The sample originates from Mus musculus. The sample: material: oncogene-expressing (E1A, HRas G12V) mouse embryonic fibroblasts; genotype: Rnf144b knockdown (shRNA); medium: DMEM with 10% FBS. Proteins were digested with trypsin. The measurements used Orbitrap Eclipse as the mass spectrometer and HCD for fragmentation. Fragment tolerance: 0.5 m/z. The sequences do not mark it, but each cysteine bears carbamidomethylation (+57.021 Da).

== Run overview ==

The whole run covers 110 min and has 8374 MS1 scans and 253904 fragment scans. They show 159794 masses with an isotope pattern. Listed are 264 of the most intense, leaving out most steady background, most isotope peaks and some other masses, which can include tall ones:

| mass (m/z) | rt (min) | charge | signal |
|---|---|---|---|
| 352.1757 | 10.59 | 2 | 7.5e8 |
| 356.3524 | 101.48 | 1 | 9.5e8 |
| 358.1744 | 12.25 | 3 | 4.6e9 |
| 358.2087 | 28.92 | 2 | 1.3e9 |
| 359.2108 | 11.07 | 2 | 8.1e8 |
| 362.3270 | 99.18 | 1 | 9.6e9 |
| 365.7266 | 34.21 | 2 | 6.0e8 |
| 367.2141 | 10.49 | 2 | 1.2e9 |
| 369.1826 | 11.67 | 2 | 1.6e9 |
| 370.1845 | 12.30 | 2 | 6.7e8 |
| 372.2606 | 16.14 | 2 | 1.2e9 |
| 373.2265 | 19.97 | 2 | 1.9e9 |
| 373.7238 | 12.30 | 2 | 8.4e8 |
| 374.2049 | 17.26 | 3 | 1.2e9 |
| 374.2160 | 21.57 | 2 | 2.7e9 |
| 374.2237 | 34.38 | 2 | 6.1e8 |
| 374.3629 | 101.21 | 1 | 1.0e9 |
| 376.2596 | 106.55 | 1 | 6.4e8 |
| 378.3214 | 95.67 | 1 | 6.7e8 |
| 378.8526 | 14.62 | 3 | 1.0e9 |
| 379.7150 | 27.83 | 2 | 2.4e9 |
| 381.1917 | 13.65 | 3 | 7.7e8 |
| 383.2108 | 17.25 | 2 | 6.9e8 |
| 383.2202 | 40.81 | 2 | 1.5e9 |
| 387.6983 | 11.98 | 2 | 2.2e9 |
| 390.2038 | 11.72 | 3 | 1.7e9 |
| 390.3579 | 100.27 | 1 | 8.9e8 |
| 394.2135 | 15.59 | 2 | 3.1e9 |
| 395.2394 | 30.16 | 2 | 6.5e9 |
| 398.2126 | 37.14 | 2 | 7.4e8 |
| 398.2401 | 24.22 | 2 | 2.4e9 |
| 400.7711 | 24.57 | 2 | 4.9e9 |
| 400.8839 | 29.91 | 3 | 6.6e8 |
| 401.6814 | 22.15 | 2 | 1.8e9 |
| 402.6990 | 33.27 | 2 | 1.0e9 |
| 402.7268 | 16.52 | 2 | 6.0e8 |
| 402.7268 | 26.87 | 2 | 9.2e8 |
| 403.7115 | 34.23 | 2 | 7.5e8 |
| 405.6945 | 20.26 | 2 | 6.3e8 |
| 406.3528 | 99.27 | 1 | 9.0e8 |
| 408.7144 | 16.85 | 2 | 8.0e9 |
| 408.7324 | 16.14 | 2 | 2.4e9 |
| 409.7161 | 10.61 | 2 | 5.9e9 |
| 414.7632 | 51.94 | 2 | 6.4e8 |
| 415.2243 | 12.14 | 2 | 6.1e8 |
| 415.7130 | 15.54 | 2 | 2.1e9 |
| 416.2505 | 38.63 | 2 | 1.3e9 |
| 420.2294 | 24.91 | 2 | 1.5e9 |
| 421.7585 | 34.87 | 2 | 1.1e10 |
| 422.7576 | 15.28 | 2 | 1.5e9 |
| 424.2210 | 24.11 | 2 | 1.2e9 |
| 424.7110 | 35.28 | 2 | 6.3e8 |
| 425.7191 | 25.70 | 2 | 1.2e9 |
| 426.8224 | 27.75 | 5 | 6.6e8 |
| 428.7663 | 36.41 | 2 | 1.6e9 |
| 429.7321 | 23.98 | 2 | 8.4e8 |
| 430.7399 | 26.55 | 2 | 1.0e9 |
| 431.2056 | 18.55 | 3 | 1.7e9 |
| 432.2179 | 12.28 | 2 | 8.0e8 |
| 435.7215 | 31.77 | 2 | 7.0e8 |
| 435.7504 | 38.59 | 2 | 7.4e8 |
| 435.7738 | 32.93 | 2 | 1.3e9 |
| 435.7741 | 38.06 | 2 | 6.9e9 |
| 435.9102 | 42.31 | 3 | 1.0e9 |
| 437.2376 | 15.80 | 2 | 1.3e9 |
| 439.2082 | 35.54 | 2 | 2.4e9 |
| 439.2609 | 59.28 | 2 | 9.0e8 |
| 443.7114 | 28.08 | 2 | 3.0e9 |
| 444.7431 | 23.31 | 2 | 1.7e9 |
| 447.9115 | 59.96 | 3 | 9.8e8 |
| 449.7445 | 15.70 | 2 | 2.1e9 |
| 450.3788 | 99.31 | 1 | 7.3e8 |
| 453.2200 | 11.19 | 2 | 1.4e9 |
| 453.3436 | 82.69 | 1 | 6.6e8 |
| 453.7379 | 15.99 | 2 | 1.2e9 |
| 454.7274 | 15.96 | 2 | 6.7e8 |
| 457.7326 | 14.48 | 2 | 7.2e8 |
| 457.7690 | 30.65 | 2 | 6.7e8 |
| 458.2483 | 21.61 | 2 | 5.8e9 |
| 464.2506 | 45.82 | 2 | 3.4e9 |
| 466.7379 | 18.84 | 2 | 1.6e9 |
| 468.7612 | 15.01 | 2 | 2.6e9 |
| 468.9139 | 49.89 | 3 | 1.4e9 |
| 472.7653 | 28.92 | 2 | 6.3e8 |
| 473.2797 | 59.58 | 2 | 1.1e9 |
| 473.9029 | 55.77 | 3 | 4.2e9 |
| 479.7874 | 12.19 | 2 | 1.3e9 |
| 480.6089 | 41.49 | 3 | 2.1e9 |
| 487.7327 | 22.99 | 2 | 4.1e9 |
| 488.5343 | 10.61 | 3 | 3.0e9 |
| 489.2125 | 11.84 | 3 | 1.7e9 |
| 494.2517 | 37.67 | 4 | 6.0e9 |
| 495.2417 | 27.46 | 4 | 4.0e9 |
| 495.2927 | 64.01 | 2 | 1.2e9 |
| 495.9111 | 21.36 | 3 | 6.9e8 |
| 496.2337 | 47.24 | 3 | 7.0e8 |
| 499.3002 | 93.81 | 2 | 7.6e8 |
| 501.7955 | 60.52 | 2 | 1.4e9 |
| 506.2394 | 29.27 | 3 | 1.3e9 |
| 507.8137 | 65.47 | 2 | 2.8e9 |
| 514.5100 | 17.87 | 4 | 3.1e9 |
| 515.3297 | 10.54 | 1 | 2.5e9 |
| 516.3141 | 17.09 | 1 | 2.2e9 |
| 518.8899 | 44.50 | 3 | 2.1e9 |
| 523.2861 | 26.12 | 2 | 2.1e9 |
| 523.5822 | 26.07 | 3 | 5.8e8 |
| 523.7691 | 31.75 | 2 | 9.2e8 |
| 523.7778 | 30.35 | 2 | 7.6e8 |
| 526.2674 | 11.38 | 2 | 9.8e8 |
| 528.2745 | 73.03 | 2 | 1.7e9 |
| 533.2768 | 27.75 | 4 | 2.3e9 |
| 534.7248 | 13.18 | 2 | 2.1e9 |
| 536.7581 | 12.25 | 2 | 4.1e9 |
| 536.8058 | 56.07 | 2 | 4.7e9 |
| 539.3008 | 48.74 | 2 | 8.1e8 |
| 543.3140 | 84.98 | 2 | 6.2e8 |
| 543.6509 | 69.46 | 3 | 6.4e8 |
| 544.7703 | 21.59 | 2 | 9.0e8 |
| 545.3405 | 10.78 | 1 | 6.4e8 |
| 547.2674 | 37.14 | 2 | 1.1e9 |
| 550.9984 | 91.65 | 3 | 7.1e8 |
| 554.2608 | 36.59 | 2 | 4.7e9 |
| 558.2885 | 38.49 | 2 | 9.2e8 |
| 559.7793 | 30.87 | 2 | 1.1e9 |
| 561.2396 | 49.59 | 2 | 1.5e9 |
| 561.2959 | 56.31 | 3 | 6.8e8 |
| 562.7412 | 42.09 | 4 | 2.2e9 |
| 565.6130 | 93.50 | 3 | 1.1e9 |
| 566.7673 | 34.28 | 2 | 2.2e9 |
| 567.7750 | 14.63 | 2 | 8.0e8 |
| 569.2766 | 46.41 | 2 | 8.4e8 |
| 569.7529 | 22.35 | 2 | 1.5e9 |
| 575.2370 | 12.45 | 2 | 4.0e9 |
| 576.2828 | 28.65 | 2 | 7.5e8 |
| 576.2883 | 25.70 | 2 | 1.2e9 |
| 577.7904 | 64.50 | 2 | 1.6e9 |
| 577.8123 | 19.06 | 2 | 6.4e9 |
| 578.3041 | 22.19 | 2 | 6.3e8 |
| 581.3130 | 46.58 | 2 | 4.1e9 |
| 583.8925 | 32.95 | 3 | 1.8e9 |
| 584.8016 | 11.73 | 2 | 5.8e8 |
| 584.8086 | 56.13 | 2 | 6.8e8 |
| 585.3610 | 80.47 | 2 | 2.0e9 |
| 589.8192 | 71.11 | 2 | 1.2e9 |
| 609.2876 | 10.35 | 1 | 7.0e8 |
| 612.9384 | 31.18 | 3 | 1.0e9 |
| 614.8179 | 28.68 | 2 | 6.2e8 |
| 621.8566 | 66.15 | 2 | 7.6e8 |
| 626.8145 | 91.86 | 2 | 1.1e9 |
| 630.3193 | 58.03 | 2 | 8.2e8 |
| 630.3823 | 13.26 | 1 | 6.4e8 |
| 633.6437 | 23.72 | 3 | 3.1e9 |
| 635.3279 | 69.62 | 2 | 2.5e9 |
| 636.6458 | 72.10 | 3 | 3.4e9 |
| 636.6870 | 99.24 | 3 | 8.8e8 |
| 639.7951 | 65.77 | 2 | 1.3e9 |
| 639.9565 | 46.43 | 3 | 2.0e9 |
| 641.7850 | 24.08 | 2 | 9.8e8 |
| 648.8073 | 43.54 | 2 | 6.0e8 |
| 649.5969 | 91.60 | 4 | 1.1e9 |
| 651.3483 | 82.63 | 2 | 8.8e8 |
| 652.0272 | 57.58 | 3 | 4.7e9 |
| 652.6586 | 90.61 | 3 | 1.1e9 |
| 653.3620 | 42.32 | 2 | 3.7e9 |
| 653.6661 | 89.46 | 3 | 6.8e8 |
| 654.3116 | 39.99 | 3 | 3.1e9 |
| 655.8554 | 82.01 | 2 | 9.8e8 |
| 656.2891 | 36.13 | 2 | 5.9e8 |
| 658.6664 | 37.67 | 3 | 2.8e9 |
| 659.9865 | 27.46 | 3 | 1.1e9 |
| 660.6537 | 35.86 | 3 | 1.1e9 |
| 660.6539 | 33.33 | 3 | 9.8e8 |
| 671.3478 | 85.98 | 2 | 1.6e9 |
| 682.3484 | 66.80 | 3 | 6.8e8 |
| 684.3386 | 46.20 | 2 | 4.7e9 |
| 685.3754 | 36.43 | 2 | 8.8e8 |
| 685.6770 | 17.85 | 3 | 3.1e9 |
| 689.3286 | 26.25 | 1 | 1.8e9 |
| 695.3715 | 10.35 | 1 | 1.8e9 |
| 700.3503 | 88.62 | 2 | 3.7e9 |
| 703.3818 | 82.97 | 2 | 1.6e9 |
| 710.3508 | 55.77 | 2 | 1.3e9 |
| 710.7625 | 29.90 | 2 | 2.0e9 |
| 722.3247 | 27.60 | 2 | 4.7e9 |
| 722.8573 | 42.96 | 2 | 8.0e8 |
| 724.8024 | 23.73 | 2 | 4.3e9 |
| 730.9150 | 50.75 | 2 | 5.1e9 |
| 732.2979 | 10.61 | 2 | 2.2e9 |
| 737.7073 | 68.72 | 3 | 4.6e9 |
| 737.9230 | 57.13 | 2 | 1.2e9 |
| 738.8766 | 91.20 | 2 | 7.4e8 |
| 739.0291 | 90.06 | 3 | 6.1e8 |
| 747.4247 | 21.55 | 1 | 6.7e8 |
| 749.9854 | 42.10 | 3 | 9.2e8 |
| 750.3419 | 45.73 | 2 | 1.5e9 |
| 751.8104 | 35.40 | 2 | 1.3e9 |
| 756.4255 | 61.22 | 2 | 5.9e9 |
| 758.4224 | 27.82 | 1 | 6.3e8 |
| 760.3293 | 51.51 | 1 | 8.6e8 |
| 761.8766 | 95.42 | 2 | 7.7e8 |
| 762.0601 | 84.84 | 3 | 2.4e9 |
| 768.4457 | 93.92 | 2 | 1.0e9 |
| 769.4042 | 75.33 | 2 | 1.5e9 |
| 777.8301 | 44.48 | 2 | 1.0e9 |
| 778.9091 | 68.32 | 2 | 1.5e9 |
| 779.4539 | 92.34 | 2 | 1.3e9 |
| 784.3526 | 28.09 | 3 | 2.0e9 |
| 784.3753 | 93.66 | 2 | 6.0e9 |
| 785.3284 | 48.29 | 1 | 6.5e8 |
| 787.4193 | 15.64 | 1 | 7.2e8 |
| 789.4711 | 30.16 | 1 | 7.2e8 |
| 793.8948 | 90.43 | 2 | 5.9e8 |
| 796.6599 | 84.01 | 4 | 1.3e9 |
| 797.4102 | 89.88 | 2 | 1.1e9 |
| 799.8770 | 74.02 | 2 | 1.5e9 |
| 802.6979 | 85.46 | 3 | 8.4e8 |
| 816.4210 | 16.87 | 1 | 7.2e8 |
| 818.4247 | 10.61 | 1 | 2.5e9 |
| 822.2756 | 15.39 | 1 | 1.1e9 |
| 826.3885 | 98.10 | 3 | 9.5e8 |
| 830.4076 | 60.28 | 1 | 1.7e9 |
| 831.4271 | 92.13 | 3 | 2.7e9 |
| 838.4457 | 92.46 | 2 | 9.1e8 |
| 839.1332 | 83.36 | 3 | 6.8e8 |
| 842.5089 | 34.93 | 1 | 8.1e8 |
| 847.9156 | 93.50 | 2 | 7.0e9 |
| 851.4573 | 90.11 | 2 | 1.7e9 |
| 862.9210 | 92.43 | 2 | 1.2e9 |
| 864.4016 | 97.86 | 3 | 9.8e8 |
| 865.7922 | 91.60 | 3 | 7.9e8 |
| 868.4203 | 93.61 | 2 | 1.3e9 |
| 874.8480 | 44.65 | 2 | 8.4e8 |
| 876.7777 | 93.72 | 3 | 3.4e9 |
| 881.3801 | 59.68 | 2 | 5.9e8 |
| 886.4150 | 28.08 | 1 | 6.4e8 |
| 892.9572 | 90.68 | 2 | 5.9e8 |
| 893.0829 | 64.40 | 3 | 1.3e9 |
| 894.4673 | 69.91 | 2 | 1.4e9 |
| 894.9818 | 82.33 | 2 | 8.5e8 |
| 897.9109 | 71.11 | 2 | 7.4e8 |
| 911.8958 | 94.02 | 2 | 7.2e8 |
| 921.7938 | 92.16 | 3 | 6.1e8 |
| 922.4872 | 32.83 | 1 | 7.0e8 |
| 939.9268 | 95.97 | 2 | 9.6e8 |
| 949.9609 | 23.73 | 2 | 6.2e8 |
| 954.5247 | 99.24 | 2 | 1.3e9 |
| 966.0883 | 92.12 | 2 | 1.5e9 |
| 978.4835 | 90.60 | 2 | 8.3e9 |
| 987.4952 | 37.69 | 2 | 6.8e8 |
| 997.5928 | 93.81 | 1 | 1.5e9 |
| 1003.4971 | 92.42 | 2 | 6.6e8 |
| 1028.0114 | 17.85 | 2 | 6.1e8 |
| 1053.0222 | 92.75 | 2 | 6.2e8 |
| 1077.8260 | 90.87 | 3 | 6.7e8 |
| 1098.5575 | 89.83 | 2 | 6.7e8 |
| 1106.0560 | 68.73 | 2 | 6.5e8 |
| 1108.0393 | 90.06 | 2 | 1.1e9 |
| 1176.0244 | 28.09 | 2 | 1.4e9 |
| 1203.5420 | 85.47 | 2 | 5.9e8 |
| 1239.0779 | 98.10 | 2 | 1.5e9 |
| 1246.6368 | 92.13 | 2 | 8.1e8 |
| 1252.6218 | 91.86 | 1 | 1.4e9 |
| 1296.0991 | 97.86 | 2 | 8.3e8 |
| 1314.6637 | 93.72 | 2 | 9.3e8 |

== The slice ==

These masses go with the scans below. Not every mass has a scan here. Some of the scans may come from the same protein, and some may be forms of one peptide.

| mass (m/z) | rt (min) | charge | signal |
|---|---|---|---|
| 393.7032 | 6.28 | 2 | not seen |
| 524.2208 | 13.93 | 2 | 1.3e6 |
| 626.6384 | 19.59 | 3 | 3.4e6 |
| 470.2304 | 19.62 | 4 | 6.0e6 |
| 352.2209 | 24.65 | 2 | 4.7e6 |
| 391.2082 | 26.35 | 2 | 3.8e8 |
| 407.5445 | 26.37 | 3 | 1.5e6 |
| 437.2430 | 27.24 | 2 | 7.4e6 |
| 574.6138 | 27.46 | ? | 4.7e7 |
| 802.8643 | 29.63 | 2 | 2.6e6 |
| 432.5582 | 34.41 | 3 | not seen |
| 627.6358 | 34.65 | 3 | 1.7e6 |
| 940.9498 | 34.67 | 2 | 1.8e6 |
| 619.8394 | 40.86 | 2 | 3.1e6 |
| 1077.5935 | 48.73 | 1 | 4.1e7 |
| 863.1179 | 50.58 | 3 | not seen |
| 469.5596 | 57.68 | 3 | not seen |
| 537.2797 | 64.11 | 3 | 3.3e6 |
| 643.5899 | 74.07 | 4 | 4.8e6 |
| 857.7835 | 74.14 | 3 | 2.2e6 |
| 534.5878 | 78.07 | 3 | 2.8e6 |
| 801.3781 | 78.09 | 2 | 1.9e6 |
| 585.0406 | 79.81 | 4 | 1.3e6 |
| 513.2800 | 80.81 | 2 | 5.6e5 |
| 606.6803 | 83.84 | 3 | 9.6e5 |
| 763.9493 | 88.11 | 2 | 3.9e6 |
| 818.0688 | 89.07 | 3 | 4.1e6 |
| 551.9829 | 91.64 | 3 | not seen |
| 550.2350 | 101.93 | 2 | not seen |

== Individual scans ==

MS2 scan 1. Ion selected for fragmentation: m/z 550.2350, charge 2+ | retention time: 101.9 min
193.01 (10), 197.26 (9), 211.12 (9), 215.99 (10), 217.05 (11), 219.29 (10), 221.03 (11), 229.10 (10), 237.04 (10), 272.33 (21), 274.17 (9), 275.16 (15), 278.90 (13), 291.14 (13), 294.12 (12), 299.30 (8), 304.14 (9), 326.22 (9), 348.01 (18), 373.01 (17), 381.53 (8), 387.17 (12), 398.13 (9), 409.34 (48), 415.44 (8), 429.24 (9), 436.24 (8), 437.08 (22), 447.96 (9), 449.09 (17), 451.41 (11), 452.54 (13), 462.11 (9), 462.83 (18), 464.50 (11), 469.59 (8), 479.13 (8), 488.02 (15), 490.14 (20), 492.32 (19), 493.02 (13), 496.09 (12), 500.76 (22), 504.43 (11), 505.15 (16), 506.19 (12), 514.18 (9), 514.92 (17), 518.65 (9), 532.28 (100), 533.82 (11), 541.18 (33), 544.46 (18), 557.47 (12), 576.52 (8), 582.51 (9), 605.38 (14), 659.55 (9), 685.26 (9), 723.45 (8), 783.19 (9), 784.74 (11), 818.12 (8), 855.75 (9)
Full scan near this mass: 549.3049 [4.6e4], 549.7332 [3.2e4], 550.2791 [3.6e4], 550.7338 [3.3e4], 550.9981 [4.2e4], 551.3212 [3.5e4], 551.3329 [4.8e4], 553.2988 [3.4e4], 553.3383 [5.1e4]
Interpretation: unassigned

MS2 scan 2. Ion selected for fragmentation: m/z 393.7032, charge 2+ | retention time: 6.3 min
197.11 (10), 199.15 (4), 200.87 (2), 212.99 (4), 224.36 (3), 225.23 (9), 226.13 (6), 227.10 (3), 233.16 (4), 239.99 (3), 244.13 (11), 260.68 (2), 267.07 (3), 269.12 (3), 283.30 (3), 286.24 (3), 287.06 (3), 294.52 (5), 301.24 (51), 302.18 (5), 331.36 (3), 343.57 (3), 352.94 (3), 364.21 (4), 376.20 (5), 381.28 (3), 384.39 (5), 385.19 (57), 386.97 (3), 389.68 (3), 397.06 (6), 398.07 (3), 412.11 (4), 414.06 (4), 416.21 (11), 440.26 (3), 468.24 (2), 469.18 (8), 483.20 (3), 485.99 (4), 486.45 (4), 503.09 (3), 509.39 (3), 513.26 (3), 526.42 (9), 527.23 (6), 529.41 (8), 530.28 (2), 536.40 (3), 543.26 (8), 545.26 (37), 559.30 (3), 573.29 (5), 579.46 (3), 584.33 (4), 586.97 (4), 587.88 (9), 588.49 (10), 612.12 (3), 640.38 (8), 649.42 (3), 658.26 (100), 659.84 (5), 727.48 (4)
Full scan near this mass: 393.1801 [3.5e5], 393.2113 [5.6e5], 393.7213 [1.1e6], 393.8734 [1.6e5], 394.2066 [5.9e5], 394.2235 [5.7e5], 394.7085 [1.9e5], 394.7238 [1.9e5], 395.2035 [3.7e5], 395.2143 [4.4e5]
Interpretation: QGDLEPK
Chance of being right: 85%
Alternatives: something else 15%
Source protein: Transmembrane protein 243, mitochondrial (Tmem243, B2RVB9)
Ions assigned: y2 244.13, b3 or y5++ 301.24, precursor-H2O++ 385.19, b5-NH3 526.42, b5 543.26, y6 658.26

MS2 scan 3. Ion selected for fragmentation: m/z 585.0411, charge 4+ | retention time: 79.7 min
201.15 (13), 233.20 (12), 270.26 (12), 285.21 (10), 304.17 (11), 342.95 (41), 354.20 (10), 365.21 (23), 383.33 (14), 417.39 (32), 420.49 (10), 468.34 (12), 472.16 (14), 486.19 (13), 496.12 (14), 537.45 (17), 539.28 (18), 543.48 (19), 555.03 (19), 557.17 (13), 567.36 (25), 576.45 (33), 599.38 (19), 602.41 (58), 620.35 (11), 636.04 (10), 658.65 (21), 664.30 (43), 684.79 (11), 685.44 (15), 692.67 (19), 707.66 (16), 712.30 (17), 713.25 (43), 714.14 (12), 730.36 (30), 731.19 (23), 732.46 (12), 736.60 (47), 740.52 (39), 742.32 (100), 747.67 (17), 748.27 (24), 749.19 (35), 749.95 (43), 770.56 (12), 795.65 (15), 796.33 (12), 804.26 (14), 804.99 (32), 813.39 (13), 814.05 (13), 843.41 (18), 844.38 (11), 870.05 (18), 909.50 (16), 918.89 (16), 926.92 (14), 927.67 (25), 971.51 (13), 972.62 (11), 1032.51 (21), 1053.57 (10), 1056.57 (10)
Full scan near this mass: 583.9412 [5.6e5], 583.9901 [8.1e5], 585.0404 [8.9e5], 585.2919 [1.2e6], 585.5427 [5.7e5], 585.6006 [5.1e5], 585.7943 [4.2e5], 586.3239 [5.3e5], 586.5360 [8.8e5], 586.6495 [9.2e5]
Interpretation: LSFHNLQEEMHQLQGQLER
Chance of being right: 99%
Alternatives: -
Source protein: Golgb1 protein (Golgb1, B2RWW2)
Ions assigned: b2 201.15, y2 304.17, y3 417.39, y9++ 555.03, b5 599.38, y5 602.41, y10++ 620.35, y16+++ 664.30, y11++ 684.79, y17+++ 713.25, y6 730.36, y18+++ 742.32, b12++ 748.27, y12++ 749.19, y13++ 813.39, y7 843.41, y7 isotope 844.38, y14++ 870.05, y15++ 926.92, y8 971.51

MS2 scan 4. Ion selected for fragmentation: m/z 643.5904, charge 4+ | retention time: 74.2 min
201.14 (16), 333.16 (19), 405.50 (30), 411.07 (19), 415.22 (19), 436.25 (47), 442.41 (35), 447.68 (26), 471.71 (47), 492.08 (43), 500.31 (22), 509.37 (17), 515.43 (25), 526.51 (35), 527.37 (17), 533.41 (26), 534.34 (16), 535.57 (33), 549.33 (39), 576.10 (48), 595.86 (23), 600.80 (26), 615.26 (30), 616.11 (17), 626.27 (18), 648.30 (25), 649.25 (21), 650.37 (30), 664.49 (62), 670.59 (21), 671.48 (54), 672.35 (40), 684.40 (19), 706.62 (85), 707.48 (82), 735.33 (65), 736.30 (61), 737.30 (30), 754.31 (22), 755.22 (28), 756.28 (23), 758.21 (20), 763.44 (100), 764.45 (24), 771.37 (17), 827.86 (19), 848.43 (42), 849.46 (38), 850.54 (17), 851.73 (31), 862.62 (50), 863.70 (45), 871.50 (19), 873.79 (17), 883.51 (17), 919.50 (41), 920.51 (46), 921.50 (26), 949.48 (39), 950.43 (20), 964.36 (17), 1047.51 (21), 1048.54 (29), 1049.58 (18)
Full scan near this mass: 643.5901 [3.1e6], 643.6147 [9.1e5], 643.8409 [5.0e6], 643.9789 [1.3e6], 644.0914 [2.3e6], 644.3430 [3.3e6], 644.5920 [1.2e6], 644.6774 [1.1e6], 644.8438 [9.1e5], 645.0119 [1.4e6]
Interpretation: RKVEEEVINDQALQALSDSLGTR
Chance of being right: 99%
Alternatives: -
Source protein: Calpastatin (Cast, P51125)
Ions assigned: y3 333.16, b11+++ 447.68, y5 533.41, b9++ 549.33, y6 648.30, b12++ 706.62, y7 735.33, b6 771.37, y8 848.43, y16++ 851.73, b15++ 862.62, y9 919.50, y10 1047.51

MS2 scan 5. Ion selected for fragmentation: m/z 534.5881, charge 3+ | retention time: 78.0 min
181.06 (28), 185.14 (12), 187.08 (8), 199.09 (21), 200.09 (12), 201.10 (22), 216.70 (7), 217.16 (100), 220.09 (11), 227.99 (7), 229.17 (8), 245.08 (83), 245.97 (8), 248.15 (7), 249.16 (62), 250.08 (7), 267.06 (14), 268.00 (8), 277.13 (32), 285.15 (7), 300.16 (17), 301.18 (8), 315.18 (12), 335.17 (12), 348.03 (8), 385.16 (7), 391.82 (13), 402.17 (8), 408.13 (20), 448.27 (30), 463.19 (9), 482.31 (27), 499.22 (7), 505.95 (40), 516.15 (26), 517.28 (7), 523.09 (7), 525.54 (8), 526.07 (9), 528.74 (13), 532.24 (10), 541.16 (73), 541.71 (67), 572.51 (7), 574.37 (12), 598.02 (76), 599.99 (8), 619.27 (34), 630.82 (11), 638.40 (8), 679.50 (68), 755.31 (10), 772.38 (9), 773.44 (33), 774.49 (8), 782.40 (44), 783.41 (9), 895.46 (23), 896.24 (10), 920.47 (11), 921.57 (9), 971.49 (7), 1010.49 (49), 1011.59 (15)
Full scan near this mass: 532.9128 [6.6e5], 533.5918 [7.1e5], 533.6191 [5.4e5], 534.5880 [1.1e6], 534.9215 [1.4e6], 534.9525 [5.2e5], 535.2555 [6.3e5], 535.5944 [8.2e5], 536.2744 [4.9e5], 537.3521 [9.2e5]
Interpretation: DEYLADLYHFSTK
Chance of being right: 99%
Alternatives: -
Source protein: SH3 domain-binding protein 1 (Sh3bp1, P55194)
Ions assigned: a2 217.16, b2 245.08, y2 248.15, y3 335.17, y6++ 391.82, b3 408.13, y7++ 448.27, y4 482.31, y8++ 505.95, precursor-H2O+++ 528.74, y9-H2O++ 532.24, y9++ 541.16, y10++ 598.02, y5 619.27, y11++ 679.50, y6 782.40, y6 isotope 783.41, y7 895.46, y8 1010.49, y8 isotope 1011.59

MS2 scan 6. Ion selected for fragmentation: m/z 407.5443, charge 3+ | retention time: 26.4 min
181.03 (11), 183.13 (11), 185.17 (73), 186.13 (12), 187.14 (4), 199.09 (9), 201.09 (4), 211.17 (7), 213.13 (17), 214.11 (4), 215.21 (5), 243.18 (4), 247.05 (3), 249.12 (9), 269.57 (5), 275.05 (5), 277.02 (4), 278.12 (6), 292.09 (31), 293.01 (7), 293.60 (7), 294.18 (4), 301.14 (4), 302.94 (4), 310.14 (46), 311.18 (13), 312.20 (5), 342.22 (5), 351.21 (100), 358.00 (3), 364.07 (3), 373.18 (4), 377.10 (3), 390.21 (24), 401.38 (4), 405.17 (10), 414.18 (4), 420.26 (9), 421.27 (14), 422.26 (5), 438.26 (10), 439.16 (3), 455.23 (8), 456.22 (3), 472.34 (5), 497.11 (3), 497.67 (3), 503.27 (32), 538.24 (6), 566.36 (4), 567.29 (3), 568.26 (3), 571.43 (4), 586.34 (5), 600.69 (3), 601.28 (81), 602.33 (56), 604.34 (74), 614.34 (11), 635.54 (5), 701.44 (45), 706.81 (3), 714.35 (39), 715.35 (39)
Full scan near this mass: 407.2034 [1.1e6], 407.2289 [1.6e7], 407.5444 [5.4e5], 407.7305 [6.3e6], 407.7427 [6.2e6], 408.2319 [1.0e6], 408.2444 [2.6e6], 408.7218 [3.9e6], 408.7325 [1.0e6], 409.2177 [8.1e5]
Interpretation: KGDLTAEEVMK
Chance of being right: 95%
Alternatives: -
Source protein: Uncharacterized protein KIAA1143 homolog (Q8K039)
Ions assigned: b5-H2O++ 249.12, y2 278.12, b3 301.14, y3 377.10, b6 586.34, b7 715.35

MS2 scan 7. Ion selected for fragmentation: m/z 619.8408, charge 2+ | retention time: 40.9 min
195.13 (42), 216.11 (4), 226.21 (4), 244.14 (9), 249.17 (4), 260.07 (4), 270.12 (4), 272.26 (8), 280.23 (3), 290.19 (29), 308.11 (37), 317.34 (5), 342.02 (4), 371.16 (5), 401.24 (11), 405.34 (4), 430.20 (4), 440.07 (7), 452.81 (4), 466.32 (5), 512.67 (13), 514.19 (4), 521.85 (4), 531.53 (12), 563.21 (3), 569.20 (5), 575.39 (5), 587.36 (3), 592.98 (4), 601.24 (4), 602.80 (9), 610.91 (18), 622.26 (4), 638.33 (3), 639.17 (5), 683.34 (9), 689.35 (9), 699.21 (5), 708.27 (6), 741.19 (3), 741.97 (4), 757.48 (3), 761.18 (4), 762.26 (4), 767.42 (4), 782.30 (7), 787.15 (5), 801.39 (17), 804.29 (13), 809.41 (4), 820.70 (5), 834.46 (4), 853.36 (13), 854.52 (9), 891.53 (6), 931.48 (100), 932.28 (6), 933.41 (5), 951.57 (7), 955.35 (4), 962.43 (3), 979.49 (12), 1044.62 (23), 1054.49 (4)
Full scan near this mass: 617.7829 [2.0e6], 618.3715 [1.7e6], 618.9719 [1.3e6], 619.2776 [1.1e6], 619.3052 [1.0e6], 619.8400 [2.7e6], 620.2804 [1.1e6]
Interpretation: HGLPSTDTLGLK
Chance of being right: 99%
Alternatives: -
Source protein: Solute carrier family 12 member 4 (Slc12a4, Q9JIS8)
Ions assigned: b2 195.13, y2 260.07, a3 280.23, b3-H2O 290.19, b3 308.11, y3 317.34, y4 430.20, y9++ 466.32, y5 531.53, b6-H2O 575.39, precursor-H2O++ 610.91, b7 708.27, b8 809.41, y8 834.46, y9 931.48, y9 isotope 932.28, b10 979.49, y10 1044.62

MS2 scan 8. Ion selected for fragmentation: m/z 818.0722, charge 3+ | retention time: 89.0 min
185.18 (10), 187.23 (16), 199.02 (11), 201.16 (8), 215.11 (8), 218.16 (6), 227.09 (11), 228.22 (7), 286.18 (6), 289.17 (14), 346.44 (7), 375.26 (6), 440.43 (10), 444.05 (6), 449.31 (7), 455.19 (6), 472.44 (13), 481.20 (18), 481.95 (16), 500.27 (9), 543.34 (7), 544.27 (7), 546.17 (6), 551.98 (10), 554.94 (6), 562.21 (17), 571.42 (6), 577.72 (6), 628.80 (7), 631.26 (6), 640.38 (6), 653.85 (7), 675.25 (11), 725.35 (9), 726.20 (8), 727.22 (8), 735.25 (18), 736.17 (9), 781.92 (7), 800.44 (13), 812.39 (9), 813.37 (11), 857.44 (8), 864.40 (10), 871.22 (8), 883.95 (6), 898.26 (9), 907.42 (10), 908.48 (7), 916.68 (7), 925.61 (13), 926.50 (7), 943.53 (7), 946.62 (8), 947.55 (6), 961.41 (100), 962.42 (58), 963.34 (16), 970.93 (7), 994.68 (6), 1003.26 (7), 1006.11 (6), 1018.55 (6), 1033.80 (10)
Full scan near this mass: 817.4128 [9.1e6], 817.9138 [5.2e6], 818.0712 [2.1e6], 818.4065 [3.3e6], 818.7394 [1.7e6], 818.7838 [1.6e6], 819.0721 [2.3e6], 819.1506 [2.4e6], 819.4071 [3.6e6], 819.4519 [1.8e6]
Interpretation: LVVHLYSLCQMFPESASDSIR
Chance of being right: 99%
Alternatives: -
Source protein: Nucleolar protein 14 (Nop14, Q8R3N1)
Ions assigned: a2 185.18, y5++ 289.17, y3 375.26, b4 449.31, y9++ 481.20, b9++ 543.34, b5-H2O 544.27, y10++ 554.94, b5 562.21, y6-NH3 631.26, y12-H2O++ 675.25, b6 725.35, y7 735.25, y7 isotope 736.17, y8 864.40, b8-H2O 907.42, b8-H2O isotope 908.48, b8 925.61, b8 isotope 926.50, y9 961.41, y9 isotope 962.42

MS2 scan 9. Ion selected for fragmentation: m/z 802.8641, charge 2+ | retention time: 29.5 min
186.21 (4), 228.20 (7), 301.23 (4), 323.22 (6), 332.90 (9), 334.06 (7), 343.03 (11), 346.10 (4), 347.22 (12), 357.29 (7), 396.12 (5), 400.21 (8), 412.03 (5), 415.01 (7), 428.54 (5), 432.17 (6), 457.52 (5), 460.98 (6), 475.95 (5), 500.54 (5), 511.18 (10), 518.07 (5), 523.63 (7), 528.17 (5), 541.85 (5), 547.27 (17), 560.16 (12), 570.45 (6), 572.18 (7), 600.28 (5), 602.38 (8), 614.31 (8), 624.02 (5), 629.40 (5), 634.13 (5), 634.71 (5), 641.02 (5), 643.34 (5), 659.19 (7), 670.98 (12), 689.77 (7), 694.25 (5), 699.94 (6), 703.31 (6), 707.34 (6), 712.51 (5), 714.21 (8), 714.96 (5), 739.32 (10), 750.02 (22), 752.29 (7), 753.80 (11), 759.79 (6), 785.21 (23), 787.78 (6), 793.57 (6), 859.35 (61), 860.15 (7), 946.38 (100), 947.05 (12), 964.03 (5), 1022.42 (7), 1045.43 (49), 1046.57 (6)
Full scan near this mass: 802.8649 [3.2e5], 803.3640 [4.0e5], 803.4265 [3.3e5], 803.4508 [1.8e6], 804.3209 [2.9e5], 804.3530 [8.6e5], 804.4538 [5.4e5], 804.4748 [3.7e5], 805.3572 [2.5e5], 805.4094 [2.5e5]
Interpretation: GAVDGCVSGPASAEAEK
Chance of being right: 99%
Alternatives: -
Source protein: Synergin gamma (Synrg, Q5SV85)
Ions assigned: b3 228.20, b4 343.03, y3 347.22, b5 400.21, y5 547.27, b6 560.16, y6 634.13, b7 659.19, y15++ 739.32, b9-H2O 785.21, y9 859.35, y9 isotope 860.15, y10 946.38, y11 1045.43, y11 isotope 1046.57

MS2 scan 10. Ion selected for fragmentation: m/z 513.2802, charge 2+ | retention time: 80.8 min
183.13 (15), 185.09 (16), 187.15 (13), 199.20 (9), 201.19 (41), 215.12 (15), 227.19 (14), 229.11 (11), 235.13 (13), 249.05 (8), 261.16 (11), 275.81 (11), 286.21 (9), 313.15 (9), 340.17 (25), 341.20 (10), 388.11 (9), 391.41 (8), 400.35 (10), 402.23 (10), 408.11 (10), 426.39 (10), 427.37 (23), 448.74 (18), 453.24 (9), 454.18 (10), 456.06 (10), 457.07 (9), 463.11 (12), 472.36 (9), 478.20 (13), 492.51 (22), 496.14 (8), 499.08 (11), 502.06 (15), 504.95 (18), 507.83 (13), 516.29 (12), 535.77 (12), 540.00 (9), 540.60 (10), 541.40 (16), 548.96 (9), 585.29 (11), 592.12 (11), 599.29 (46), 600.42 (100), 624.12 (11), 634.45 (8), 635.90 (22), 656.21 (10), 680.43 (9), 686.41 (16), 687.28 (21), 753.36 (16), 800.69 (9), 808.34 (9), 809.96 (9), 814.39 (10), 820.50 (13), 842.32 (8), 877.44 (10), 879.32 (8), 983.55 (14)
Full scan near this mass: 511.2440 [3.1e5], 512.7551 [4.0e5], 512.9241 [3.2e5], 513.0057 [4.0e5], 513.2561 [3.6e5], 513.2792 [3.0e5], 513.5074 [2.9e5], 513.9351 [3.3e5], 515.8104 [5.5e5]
Interpretation: (-17.03)-QDLSPELLK
Chance of being right: 95%
Alternatives: -
Source protein: Rab3 GTPase-activating protein non-catalytic subunit (Rab3gap2, Q8BMG7)
Ions assigned: a2 199.20, b2 227.19, b3 340.17, y7++ 400.35, b4 427.37, y5 599.29, y6 686.41, b8 879.32

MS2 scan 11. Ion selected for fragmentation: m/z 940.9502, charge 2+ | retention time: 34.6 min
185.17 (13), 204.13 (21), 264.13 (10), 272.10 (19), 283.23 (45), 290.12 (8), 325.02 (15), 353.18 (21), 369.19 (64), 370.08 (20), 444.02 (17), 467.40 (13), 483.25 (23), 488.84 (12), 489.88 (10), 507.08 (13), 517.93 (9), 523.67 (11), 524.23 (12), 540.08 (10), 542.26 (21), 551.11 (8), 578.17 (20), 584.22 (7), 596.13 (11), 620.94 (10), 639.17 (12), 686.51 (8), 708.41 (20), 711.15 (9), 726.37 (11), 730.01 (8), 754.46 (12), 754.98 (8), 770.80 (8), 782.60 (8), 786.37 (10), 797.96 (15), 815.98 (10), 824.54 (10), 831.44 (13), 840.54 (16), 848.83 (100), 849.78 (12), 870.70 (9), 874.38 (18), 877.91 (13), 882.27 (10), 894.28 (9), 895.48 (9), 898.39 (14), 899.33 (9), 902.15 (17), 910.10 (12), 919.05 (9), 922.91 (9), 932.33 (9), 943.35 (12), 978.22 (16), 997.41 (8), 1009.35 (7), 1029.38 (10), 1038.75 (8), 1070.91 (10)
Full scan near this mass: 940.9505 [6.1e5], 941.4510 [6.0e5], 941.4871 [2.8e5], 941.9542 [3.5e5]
Interpretation: PSPANTASPCTSNINPPR
Chance of being right: 99%
Alternatives: -
Source protein: La-related protein 4 (Larp4, Q8BWW4)
Ions assigned: b2 185.17, b3-H2O 264.13, y2 272.10, b4 353.18, y3 369.19, y3 isotope 370.08, y4 483.25, b7 639.17, b8 726.37, y16++ 848.83, y8 898.39, y8 isotope 899.33

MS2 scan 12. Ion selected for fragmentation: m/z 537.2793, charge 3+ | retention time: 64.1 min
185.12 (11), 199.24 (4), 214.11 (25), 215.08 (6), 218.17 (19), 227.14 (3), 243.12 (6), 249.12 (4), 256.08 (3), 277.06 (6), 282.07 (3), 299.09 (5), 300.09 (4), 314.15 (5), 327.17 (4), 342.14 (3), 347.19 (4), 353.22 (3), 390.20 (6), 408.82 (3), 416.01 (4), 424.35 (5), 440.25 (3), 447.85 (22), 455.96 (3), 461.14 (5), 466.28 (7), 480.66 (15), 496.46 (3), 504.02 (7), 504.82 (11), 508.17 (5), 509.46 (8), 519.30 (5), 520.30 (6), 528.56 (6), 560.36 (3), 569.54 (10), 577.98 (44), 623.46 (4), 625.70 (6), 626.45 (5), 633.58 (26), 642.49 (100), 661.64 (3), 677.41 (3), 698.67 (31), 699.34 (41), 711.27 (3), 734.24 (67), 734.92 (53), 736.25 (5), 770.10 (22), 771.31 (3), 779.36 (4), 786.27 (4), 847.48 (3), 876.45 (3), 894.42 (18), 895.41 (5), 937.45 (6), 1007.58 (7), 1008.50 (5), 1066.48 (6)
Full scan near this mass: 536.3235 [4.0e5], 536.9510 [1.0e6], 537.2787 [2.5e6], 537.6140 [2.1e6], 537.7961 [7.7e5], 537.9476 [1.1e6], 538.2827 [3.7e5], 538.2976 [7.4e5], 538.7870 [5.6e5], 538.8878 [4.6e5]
Interpretation: AAALEFLN(+0.98)RFEEAK
Chance of being right: 99%
Alternatives: -
Source protein: Stress-induced-phosphoprotein 1 (Stip1, Q60864)
Ions assigned: b3 214.11, y2 218.17, b4 327.17, y3 347.19, y7++ 447.85, y9++ 577.98, y10-H2O++ 633.58, y10++ 642.49, y11++ 699.34, y12++ 734.24, y13++ 770.10, y6 779.36, y7 894.42, y7 isotope 895.41, y8 1007.58, y8 isotope 1008.50

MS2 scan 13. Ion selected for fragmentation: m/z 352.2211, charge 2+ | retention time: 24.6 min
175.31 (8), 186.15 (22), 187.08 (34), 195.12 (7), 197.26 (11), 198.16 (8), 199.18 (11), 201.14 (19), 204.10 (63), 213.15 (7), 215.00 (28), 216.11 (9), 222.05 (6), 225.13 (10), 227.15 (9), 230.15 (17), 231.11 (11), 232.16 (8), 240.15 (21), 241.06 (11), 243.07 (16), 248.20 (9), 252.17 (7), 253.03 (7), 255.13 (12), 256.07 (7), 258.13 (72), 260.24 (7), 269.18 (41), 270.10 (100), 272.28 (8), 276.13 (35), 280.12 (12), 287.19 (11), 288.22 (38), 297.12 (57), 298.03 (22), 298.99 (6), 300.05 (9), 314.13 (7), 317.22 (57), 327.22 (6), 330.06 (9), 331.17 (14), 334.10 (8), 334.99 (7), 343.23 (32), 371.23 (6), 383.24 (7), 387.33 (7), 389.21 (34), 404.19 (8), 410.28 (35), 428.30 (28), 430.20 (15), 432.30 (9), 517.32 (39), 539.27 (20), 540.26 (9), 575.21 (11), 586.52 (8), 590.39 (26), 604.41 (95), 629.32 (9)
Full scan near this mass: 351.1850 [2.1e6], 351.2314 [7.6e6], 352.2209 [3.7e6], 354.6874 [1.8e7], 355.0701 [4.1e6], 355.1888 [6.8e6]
Interpretation: VSSLLGK
Chance of being right: 95%
Alternatives: -
Source protein: Solute carrier family 12 member 4 (Slc12a4, Q9JIS8)
Ions assigned: y2-H2O 186.15, b2 187.08, y2 204.10, y3 317.22, precursor-H2O++ 343.23, b4 387.33, y4 430.20, y5 517.32, b6-H2O 539.27, b6-H2O isotope 540.26, y6 604.41

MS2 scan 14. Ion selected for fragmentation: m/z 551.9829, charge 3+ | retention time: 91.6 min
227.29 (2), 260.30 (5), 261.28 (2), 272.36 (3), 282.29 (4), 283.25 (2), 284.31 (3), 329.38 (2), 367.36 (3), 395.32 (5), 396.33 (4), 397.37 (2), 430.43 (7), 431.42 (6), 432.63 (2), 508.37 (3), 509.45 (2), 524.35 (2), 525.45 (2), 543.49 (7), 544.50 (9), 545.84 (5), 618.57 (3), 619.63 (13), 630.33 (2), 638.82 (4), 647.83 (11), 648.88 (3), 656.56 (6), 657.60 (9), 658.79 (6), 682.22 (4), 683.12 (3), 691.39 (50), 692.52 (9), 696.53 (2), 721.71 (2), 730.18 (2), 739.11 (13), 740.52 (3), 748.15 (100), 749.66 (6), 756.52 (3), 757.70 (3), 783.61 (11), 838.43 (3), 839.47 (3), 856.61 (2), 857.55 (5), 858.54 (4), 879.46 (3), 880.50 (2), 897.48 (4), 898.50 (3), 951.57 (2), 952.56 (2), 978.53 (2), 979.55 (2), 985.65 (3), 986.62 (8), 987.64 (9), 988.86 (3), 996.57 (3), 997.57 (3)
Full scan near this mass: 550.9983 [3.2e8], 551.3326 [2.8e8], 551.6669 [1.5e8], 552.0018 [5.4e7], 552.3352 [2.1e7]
Interpretation: ASLPARAAAAARAASAAR selected as M+1
Chance of being right: 40%
Alternatives: something else 60%
Source protein: Guanine nucleotide-binding protein G(s) subunit alpha isoforms XLas (Gnas, Q6R0H7), if the peptide is right
Ions assigned: y15++ 691.39, y16-H2O++ 739.11, y16++ 748.15, b11 951.57, y11 986.62

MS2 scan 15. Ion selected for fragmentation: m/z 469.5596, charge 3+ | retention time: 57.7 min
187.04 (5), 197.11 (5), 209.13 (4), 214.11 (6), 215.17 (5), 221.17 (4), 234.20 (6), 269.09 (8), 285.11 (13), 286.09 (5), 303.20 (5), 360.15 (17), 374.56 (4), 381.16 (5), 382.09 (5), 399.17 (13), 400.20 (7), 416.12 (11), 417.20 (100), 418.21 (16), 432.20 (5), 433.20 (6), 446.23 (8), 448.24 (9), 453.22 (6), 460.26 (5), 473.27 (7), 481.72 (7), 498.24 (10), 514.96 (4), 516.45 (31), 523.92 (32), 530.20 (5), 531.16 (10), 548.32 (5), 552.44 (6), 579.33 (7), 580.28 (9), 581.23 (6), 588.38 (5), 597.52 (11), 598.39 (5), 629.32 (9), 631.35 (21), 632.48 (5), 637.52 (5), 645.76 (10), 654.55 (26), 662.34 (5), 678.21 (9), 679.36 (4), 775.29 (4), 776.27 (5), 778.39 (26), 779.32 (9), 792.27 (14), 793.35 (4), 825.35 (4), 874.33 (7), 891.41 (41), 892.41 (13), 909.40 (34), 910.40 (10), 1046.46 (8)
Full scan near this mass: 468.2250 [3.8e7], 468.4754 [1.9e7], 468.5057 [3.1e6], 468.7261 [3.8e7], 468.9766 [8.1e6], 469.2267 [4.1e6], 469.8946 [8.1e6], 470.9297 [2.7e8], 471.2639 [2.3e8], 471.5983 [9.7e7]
Interpretation: VNFHMFDVGGQR
Chance of being right: 99%
Alternatives: -
Source protein: Guanine nucleotide-binding protein G(s) subunit alpha isoforms XLas (Gnas, Q6R0H7) (or a close relative)
Ions assigned: b2-NH3 197.11, y4++ 209.13, b2 214.11, y2-H2O 285.11, y2 303.20, y3 360.15, y4-H2O 399.17, y4 417.20, y4 isotope 418.21, b7++ or y8-H2O++ 446.23, b4 498.24, y5 516.45, y9++ 523.92, y10++ 597.52, b5 629.32, y6 631.35, y6 isotope 632.48, y11-NH3++ or y11-H2O++ 645.76, y11++ 654.55, b6 776.27, y7 778.39, y7 isotope 779.32, b7-NH3 874.33, b7 891.41, b7 isotope 892.41, y8 909.40, y8 isotope 910.40, y9 1046.46

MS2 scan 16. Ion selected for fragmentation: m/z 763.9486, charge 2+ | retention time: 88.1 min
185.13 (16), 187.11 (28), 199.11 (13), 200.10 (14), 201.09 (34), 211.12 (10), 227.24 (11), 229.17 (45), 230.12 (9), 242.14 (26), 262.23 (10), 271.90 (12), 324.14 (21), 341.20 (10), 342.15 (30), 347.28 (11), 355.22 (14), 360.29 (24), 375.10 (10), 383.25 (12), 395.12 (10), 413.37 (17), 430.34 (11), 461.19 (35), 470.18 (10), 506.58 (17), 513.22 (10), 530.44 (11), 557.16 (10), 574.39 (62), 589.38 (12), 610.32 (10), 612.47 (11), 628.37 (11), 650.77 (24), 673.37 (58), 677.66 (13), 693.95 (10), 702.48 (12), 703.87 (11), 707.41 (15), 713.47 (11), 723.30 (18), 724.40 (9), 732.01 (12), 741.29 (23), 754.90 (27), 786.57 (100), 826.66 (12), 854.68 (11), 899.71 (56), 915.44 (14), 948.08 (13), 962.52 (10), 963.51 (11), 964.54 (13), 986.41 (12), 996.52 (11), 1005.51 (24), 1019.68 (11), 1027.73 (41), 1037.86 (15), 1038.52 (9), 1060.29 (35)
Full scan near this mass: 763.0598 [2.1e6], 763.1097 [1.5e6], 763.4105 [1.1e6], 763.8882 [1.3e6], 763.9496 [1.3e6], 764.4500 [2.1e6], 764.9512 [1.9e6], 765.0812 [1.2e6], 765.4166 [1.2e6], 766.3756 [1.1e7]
Interpretation: EVLASQLLVLTGQR
Chance of being right: 99%
Alternatives: -
Source protein: Rab3 GTPase-activating protein non-catalytic subunit (Rab3gap2, Q8BMG7)
Ions assigned: a2 201.09, b2-H2O 211.12, b2 229.17, b3-H2O 324.14, b3 or y3-H2O 342.15, y3 360.29, b4 413.37, y4 461.19, y5 574.39, b6-H2O 610.32, b6 628.37, y6 673.37, b7 741.29, precursor-H2O++ 754.90, y7 786.57, b8 854.68, y8 899.71, y9 1027.73

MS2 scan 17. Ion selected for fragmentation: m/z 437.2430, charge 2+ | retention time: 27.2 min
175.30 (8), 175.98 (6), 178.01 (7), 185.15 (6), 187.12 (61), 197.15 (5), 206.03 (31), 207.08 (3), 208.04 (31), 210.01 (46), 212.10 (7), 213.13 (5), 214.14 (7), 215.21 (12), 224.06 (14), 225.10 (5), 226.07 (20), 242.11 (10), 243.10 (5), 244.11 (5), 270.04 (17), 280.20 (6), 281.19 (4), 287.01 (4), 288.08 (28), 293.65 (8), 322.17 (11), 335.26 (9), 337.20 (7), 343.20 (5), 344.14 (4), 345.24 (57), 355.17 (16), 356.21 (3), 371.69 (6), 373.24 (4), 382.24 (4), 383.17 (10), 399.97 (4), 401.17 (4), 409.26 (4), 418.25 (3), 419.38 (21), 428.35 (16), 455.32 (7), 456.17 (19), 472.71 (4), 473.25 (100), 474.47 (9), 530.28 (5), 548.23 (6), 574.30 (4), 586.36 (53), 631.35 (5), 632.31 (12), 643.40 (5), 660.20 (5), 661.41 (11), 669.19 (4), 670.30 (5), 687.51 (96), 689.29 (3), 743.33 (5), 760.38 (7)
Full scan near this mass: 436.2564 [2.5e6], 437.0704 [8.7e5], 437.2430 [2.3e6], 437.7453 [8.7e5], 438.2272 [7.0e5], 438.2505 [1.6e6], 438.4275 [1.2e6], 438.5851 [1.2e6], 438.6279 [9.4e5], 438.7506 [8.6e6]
Interpretation: GETLQGLR
Chance of being right: 99%
Alternatives: -
Source protein: Translation initiation factor eIF2B subunit alpha (Eif2b1, Q99LC8)
Ions assigned: b2 187.12, b3-H2O 270.04, b3 288.08, y6-H2O++ 335.26, y3 345.24, a4 373.24, b4-H2O 383.17, precursor-H2O++ 428.35, y4-H2O 455.32, y4-NH3 456.17, y4 473.25, y5 586.36, y6 687.51

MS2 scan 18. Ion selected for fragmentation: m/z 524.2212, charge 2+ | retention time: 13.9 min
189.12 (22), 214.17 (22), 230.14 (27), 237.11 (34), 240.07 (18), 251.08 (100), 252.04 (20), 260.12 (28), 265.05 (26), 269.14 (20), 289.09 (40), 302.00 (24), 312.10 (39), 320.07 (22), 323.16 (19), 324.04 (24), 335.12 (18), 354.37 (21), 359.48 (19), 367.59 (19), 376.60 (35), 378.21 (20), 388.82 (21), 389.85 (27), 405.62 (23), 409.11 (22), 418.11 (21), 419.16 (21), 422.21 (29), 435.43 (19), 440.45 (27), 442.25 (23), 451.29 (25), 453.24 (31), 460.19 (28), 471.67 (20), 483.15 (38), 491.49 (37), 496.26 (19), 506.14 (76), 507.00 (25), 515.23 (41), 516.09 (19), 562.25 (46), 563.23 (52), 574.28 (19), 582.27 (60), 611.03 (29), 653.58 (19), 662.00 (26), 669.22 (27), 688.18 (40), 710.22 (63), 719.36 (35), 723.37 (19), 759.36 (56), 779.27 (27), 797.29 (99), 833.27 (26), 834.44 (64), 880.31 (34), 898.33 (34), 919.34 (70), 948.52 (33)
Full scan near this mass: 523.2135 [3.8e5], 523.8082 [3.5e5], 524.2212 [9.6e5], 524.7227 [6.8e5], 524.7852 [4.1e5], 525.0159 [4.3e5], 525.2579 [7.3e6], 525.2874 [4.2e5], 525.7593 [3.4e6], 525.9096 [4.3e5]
Interpretation: GACANHVSTM
Chance of being right: 99%
Alternatives: -
Source protein: Drebrin-like protein (Dbnl, Q62418)
Ions assigned: y2 251.08, b3 289.09, y3-H2O 320.07, y8++ 460.19, precursor-H2O++ 515.23, y5 574.28, y6 688.18, b7 710.22, y7 759.36, b8-H2O 779.27, b8 797.29, b9-H2O 880.31, b9 898.33, y8 919.34

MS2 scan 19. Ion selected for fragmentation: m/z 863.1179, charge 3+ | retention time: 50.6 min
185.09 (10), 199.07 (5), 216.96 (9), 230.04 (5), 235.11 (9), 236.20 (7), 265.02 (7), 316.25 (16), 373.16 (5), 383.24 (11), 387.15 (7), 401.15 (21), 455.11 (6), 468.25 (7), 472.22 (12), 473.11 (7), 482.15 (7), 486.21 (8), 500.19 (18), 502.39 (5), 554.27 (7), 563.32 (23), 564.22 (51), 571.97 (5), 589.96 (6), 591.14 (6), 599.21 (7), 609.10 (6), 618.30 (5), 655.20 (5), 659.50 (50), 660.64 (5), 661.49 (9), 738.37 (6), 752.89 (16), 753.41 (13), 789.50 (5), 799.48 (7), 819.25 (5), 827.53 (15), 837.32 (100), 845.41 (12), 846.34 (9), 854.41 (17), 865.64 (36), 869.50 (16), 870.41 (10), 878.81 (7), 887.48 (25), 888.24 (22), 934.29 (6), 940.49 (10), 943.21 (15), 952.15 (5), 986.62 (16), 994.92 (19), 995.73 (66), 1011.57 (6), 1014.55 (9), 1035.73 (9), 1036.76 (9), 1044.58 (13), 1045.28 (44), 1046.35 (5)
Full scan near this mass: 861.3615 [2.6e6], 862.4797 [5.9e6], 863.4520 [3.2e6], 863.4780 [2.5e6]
Interpretation: AISEVVSQTPAPSTHAAAPLPGTEQK
Chance of being right: 99%
Alternatives: -
Source protein: Calpastatin (Cast, P51125)
Ions assigned: b2 185.09, b4-H2O 383.24, b4 401.15, a5 472.22, b5-H2O 482.15, b5 500.19, b6 599.21, y6 659.50, y6 isotope 660.64, y15++ 752.89, y17++ 837.32, y8 869.50, y8 isotope 870.41, y18++ or a9 887.48, y9 940.49, y20++ 994.92, y10 1011.57, y21-H2O++ 1035.73, y21++ 1044.58

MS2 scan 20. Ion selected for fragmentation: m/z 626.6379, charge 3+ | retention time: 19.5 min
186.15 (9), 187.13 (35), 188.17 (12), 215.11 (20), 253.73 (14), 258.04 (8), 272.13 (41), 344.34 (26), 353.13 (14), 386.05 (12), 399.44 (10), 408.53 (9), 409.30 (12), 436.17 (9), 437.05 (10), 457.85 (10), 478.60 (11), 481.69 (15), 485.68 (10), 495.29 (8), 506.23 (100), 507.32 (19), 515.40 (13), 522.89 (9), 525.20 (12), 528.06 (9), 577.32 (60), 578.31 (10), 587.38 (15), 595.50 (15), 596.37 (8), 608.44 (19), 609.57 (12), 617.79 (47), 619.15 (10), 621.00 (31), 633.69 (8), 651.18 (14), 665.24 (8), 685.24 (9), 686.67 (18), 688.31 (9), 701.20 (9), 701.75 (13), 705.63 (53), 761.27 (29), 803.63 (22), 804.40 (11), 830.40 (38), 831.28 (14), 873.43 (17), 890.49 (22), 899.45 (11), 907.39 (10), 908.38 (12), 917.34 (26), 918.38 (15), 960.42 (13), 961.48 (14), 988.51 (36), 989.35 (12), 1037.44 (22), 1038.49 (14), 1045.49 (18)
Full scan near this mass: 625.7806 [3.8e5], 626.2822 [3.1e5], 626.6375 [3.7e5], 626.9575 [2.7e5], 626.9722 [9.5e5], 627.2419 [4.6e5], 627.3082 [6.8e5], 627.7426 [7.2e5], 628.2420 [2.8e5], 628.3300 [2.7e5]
Interpretation: TRQEWESAGQQAPHPR
Chance of being right: 99%
Alternatives: -
Source protein: Drebrin-like protein (Dbnl, Q62418)
Ions assigned: y4++ 253.73, y2 272.13, y3 409.30, y4 506.23, y4 isotope 507.32, y5 577.32, y5 isotope 578.31, b10++ 587.38, precursor-H2O+++ 621.00, b6 830.40, b6 isotope 831.28, y8-NH3 873.43, y8 890.49, b7-H2O 899.45, b7 917.34, b7 isotope 918.38, y9 961.48, b8 988.51, b8 isotope 989.35, b9 1045.49

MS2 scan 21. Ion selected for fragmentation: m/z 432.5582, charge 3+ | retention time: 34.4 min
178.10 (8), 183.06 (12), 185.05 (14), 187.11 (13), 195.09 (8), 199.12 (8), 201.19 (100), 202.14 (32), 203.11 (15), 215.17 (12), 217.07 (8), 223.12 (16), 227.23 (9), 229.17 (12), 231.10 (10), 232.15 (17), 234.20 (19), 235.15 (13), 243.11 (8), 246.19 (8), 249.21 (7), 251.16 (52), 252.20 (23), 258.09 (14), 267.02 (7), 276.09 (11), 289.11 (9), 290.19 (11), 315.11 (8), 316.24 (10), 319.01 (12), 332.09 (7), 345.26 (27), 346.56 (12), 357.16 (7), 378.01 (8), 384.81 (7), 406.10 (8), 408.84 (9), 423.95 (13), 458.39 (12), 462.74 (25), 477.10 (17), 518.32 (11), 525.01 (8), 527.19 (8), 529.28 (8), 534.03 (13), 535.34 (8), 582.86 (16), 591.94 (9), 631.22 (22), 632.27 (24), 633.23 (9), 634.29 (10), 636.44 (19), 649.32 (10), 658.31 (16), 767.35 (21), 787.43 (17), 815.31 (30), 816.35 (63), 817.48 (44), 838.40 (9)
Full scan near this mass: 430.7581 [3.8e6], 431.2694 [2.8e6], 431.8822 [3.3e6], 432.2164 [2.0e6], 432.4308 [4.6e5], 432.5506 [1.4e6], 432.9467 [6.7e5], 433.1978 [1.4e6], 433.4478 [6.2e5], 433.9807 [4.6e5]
Interpretation: LEEHEEALLGR
Chance of being right: 99%
Alternatives: -
Source protein: Golgb1 protein (Golgb1, B2RWW2)
Ions assigned: a2 or y2-NH3 215.17, y2 232.15, b2 243.11, y3 345.26, y4 458.39, y8++ 462.74, y9++ 527.19, y5 529.28, y10++ 591.94, y6 658.31, b6 767.35, y7 787.43, b7 838.40

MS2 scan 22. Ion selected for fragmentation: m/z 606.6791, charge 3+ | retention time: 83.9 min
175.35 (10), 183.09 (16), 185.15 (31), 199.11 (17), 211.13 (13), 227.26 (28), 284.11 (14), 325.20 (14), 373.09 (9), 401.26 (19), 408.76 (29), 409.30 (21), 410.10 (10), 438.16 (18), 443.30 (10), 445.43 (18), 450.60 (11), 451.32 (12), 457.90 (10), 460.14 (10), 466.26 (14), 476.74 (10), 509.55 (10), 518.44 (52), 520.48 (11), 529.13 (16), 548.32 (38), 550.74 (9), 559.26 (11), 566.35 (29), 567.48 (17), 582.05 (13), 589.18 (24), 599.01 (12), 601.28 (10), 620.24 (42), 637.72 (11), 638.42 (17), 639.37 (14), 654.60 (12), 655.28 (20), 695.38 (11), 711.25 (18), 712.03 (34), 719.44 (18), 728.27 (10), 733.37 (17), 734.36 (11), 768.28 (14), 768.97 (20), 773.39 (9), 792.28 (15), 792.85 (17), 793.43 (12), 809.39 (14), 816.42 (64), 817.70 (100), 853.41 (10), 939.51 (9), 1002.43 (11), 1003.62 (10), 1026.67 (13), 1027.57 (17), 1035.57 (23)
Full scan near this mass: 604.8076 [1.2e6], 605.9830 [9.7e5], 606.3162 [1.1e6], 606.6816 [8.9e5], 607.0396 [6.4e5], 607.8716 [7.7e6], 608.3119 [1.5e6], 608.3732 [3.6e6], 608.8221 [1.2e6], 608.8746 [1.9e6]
Interpretation: PLVQQPEPLPVQVAFR
Chance of being right: 99%
Alternatives: -
Source protein: Rho family-interacting cell polarization regulator 1 (Ripor1, Q68FE6)
Ions assigned: a2 183.09, b2 211.13, b4 438.16, b8++ 445.43, b5-H2O 548.32, b5 566.35, y5 620.24, y6 719.44, b7 792.28, y7 816.42, b9 1002.43, y9 1026.67

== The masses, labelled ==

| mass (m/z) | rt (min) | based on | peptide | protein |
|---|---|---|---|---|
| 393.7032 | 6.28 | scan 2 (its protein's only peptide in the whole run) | QGDLEPK | Tmem243 (rests on one peptide) |
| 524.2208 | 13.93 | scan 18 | GACANHVSTM | Dbnl |
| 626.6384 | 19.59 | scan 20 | TRQEWESAGQQAPHPR | Dbnl |
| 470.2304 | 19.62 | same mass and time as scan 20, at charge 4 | TRQEWESAGQQAPHPR | Dbnl |
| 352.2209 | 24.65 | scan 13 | VSSLLGK | Slc12a4 |
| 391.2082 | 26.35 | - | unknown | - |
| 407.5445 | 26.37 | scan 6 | KGDLTAEEVMK | Uncharacterized protein KIAA1143 homolog (Q8K039) |
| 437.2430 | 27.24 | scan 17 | GETLQGLR | Eif2b1 |
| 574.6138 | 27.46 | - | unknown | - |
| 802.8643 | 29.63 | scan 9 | GAVDGCVSGPASAEAEK | Synrg |
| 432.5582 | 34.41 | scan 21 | LEEHEEALLGR | Golgb1 |
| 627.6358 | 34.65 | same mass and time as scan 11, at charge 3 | PSPANTASPCTSNINPPR | Larp4 |
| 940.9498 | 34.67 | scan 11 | PSPANTASPCTSNINPPR | Larp4 |
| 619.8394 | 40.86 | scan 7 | HGLPSTDTLGLK | Slc12a4 |
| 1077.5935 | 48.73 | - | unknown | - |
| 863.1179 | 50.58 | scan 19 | AISEVVSQTPAPSTHAAAPLPGTEQK | Cast |
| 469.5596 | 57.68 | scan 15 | VNFHMFDVGGQR | Gnas (or a close relative) |
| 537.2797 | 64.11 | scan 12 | AAALEFLN(+0.98)RFEEAK | Stip1 |
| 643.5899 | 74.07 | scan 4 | RKVEEEVINDQALQALSDSLGTR | Cast |
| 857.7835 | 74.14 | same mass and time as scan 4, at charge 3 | RKVEEEVINDQALQALSDSLGTR | Cast |
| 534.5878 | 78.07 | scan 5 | DEYLADLYHFSTK | Sh3bp1 |
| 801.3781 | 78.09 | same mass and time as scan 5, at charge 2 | DEYLADLYHFSTK | Sh3bp1 |
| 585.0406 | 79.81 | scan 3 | LSFHNLQEEMHQLQGQLER | Golgb1 |
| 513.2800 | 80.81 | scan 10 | (-17.03)-QDLSPELLK | Rab3gap2 |
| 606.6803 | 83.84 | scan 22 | PLVQQPEPLPVQVAFR | Ripor1 |
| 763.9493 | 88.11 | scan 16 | EVLASQLLVLTGQR | Rab3gap2 |
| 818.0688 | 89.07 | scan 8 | LVVHLYSLCQMFPESASDSIR | Nop14 |
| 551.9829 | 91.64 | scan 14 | ASLPARAAAAARAASAAR selected as M+1 (only a guess) | Gnas, if the peptide is right |
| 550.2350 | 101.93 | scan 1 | unknown | - |

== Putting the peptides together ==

- Scans 3 and 21: 2 peptides of Golgb1 protein (Golgb1, B2RWW2). These scans cover residues 269-279 and 341-359 of its 3238 residues.
- Scans 4 and 19: 2 peptides of Calpastatin (Cast, P51125). These scans cover residues 359-381 and 616-641 of its 788 residues.
- Scans 7 and 13: 2 peptides of Solute carrier family 12 member 4 (Slc12a4, Q9JIS8). These scans cover residues 79-85 and 394-405 of its 1085 residues.
- Scans 10 and 16: 2 peptides of Rab3 GTPase-activating protein non-catalytic subunit (Rab3gap2, Q8BMG7). These scans cover residues 947-955 and 1273-1286 of its 1366 residues.
- Scans 18 and 20: 2 peptides of Drebrin-like protein (Dbnl, Q62418). These scans cover residues 95-104 and 251-266 of its 436 residues.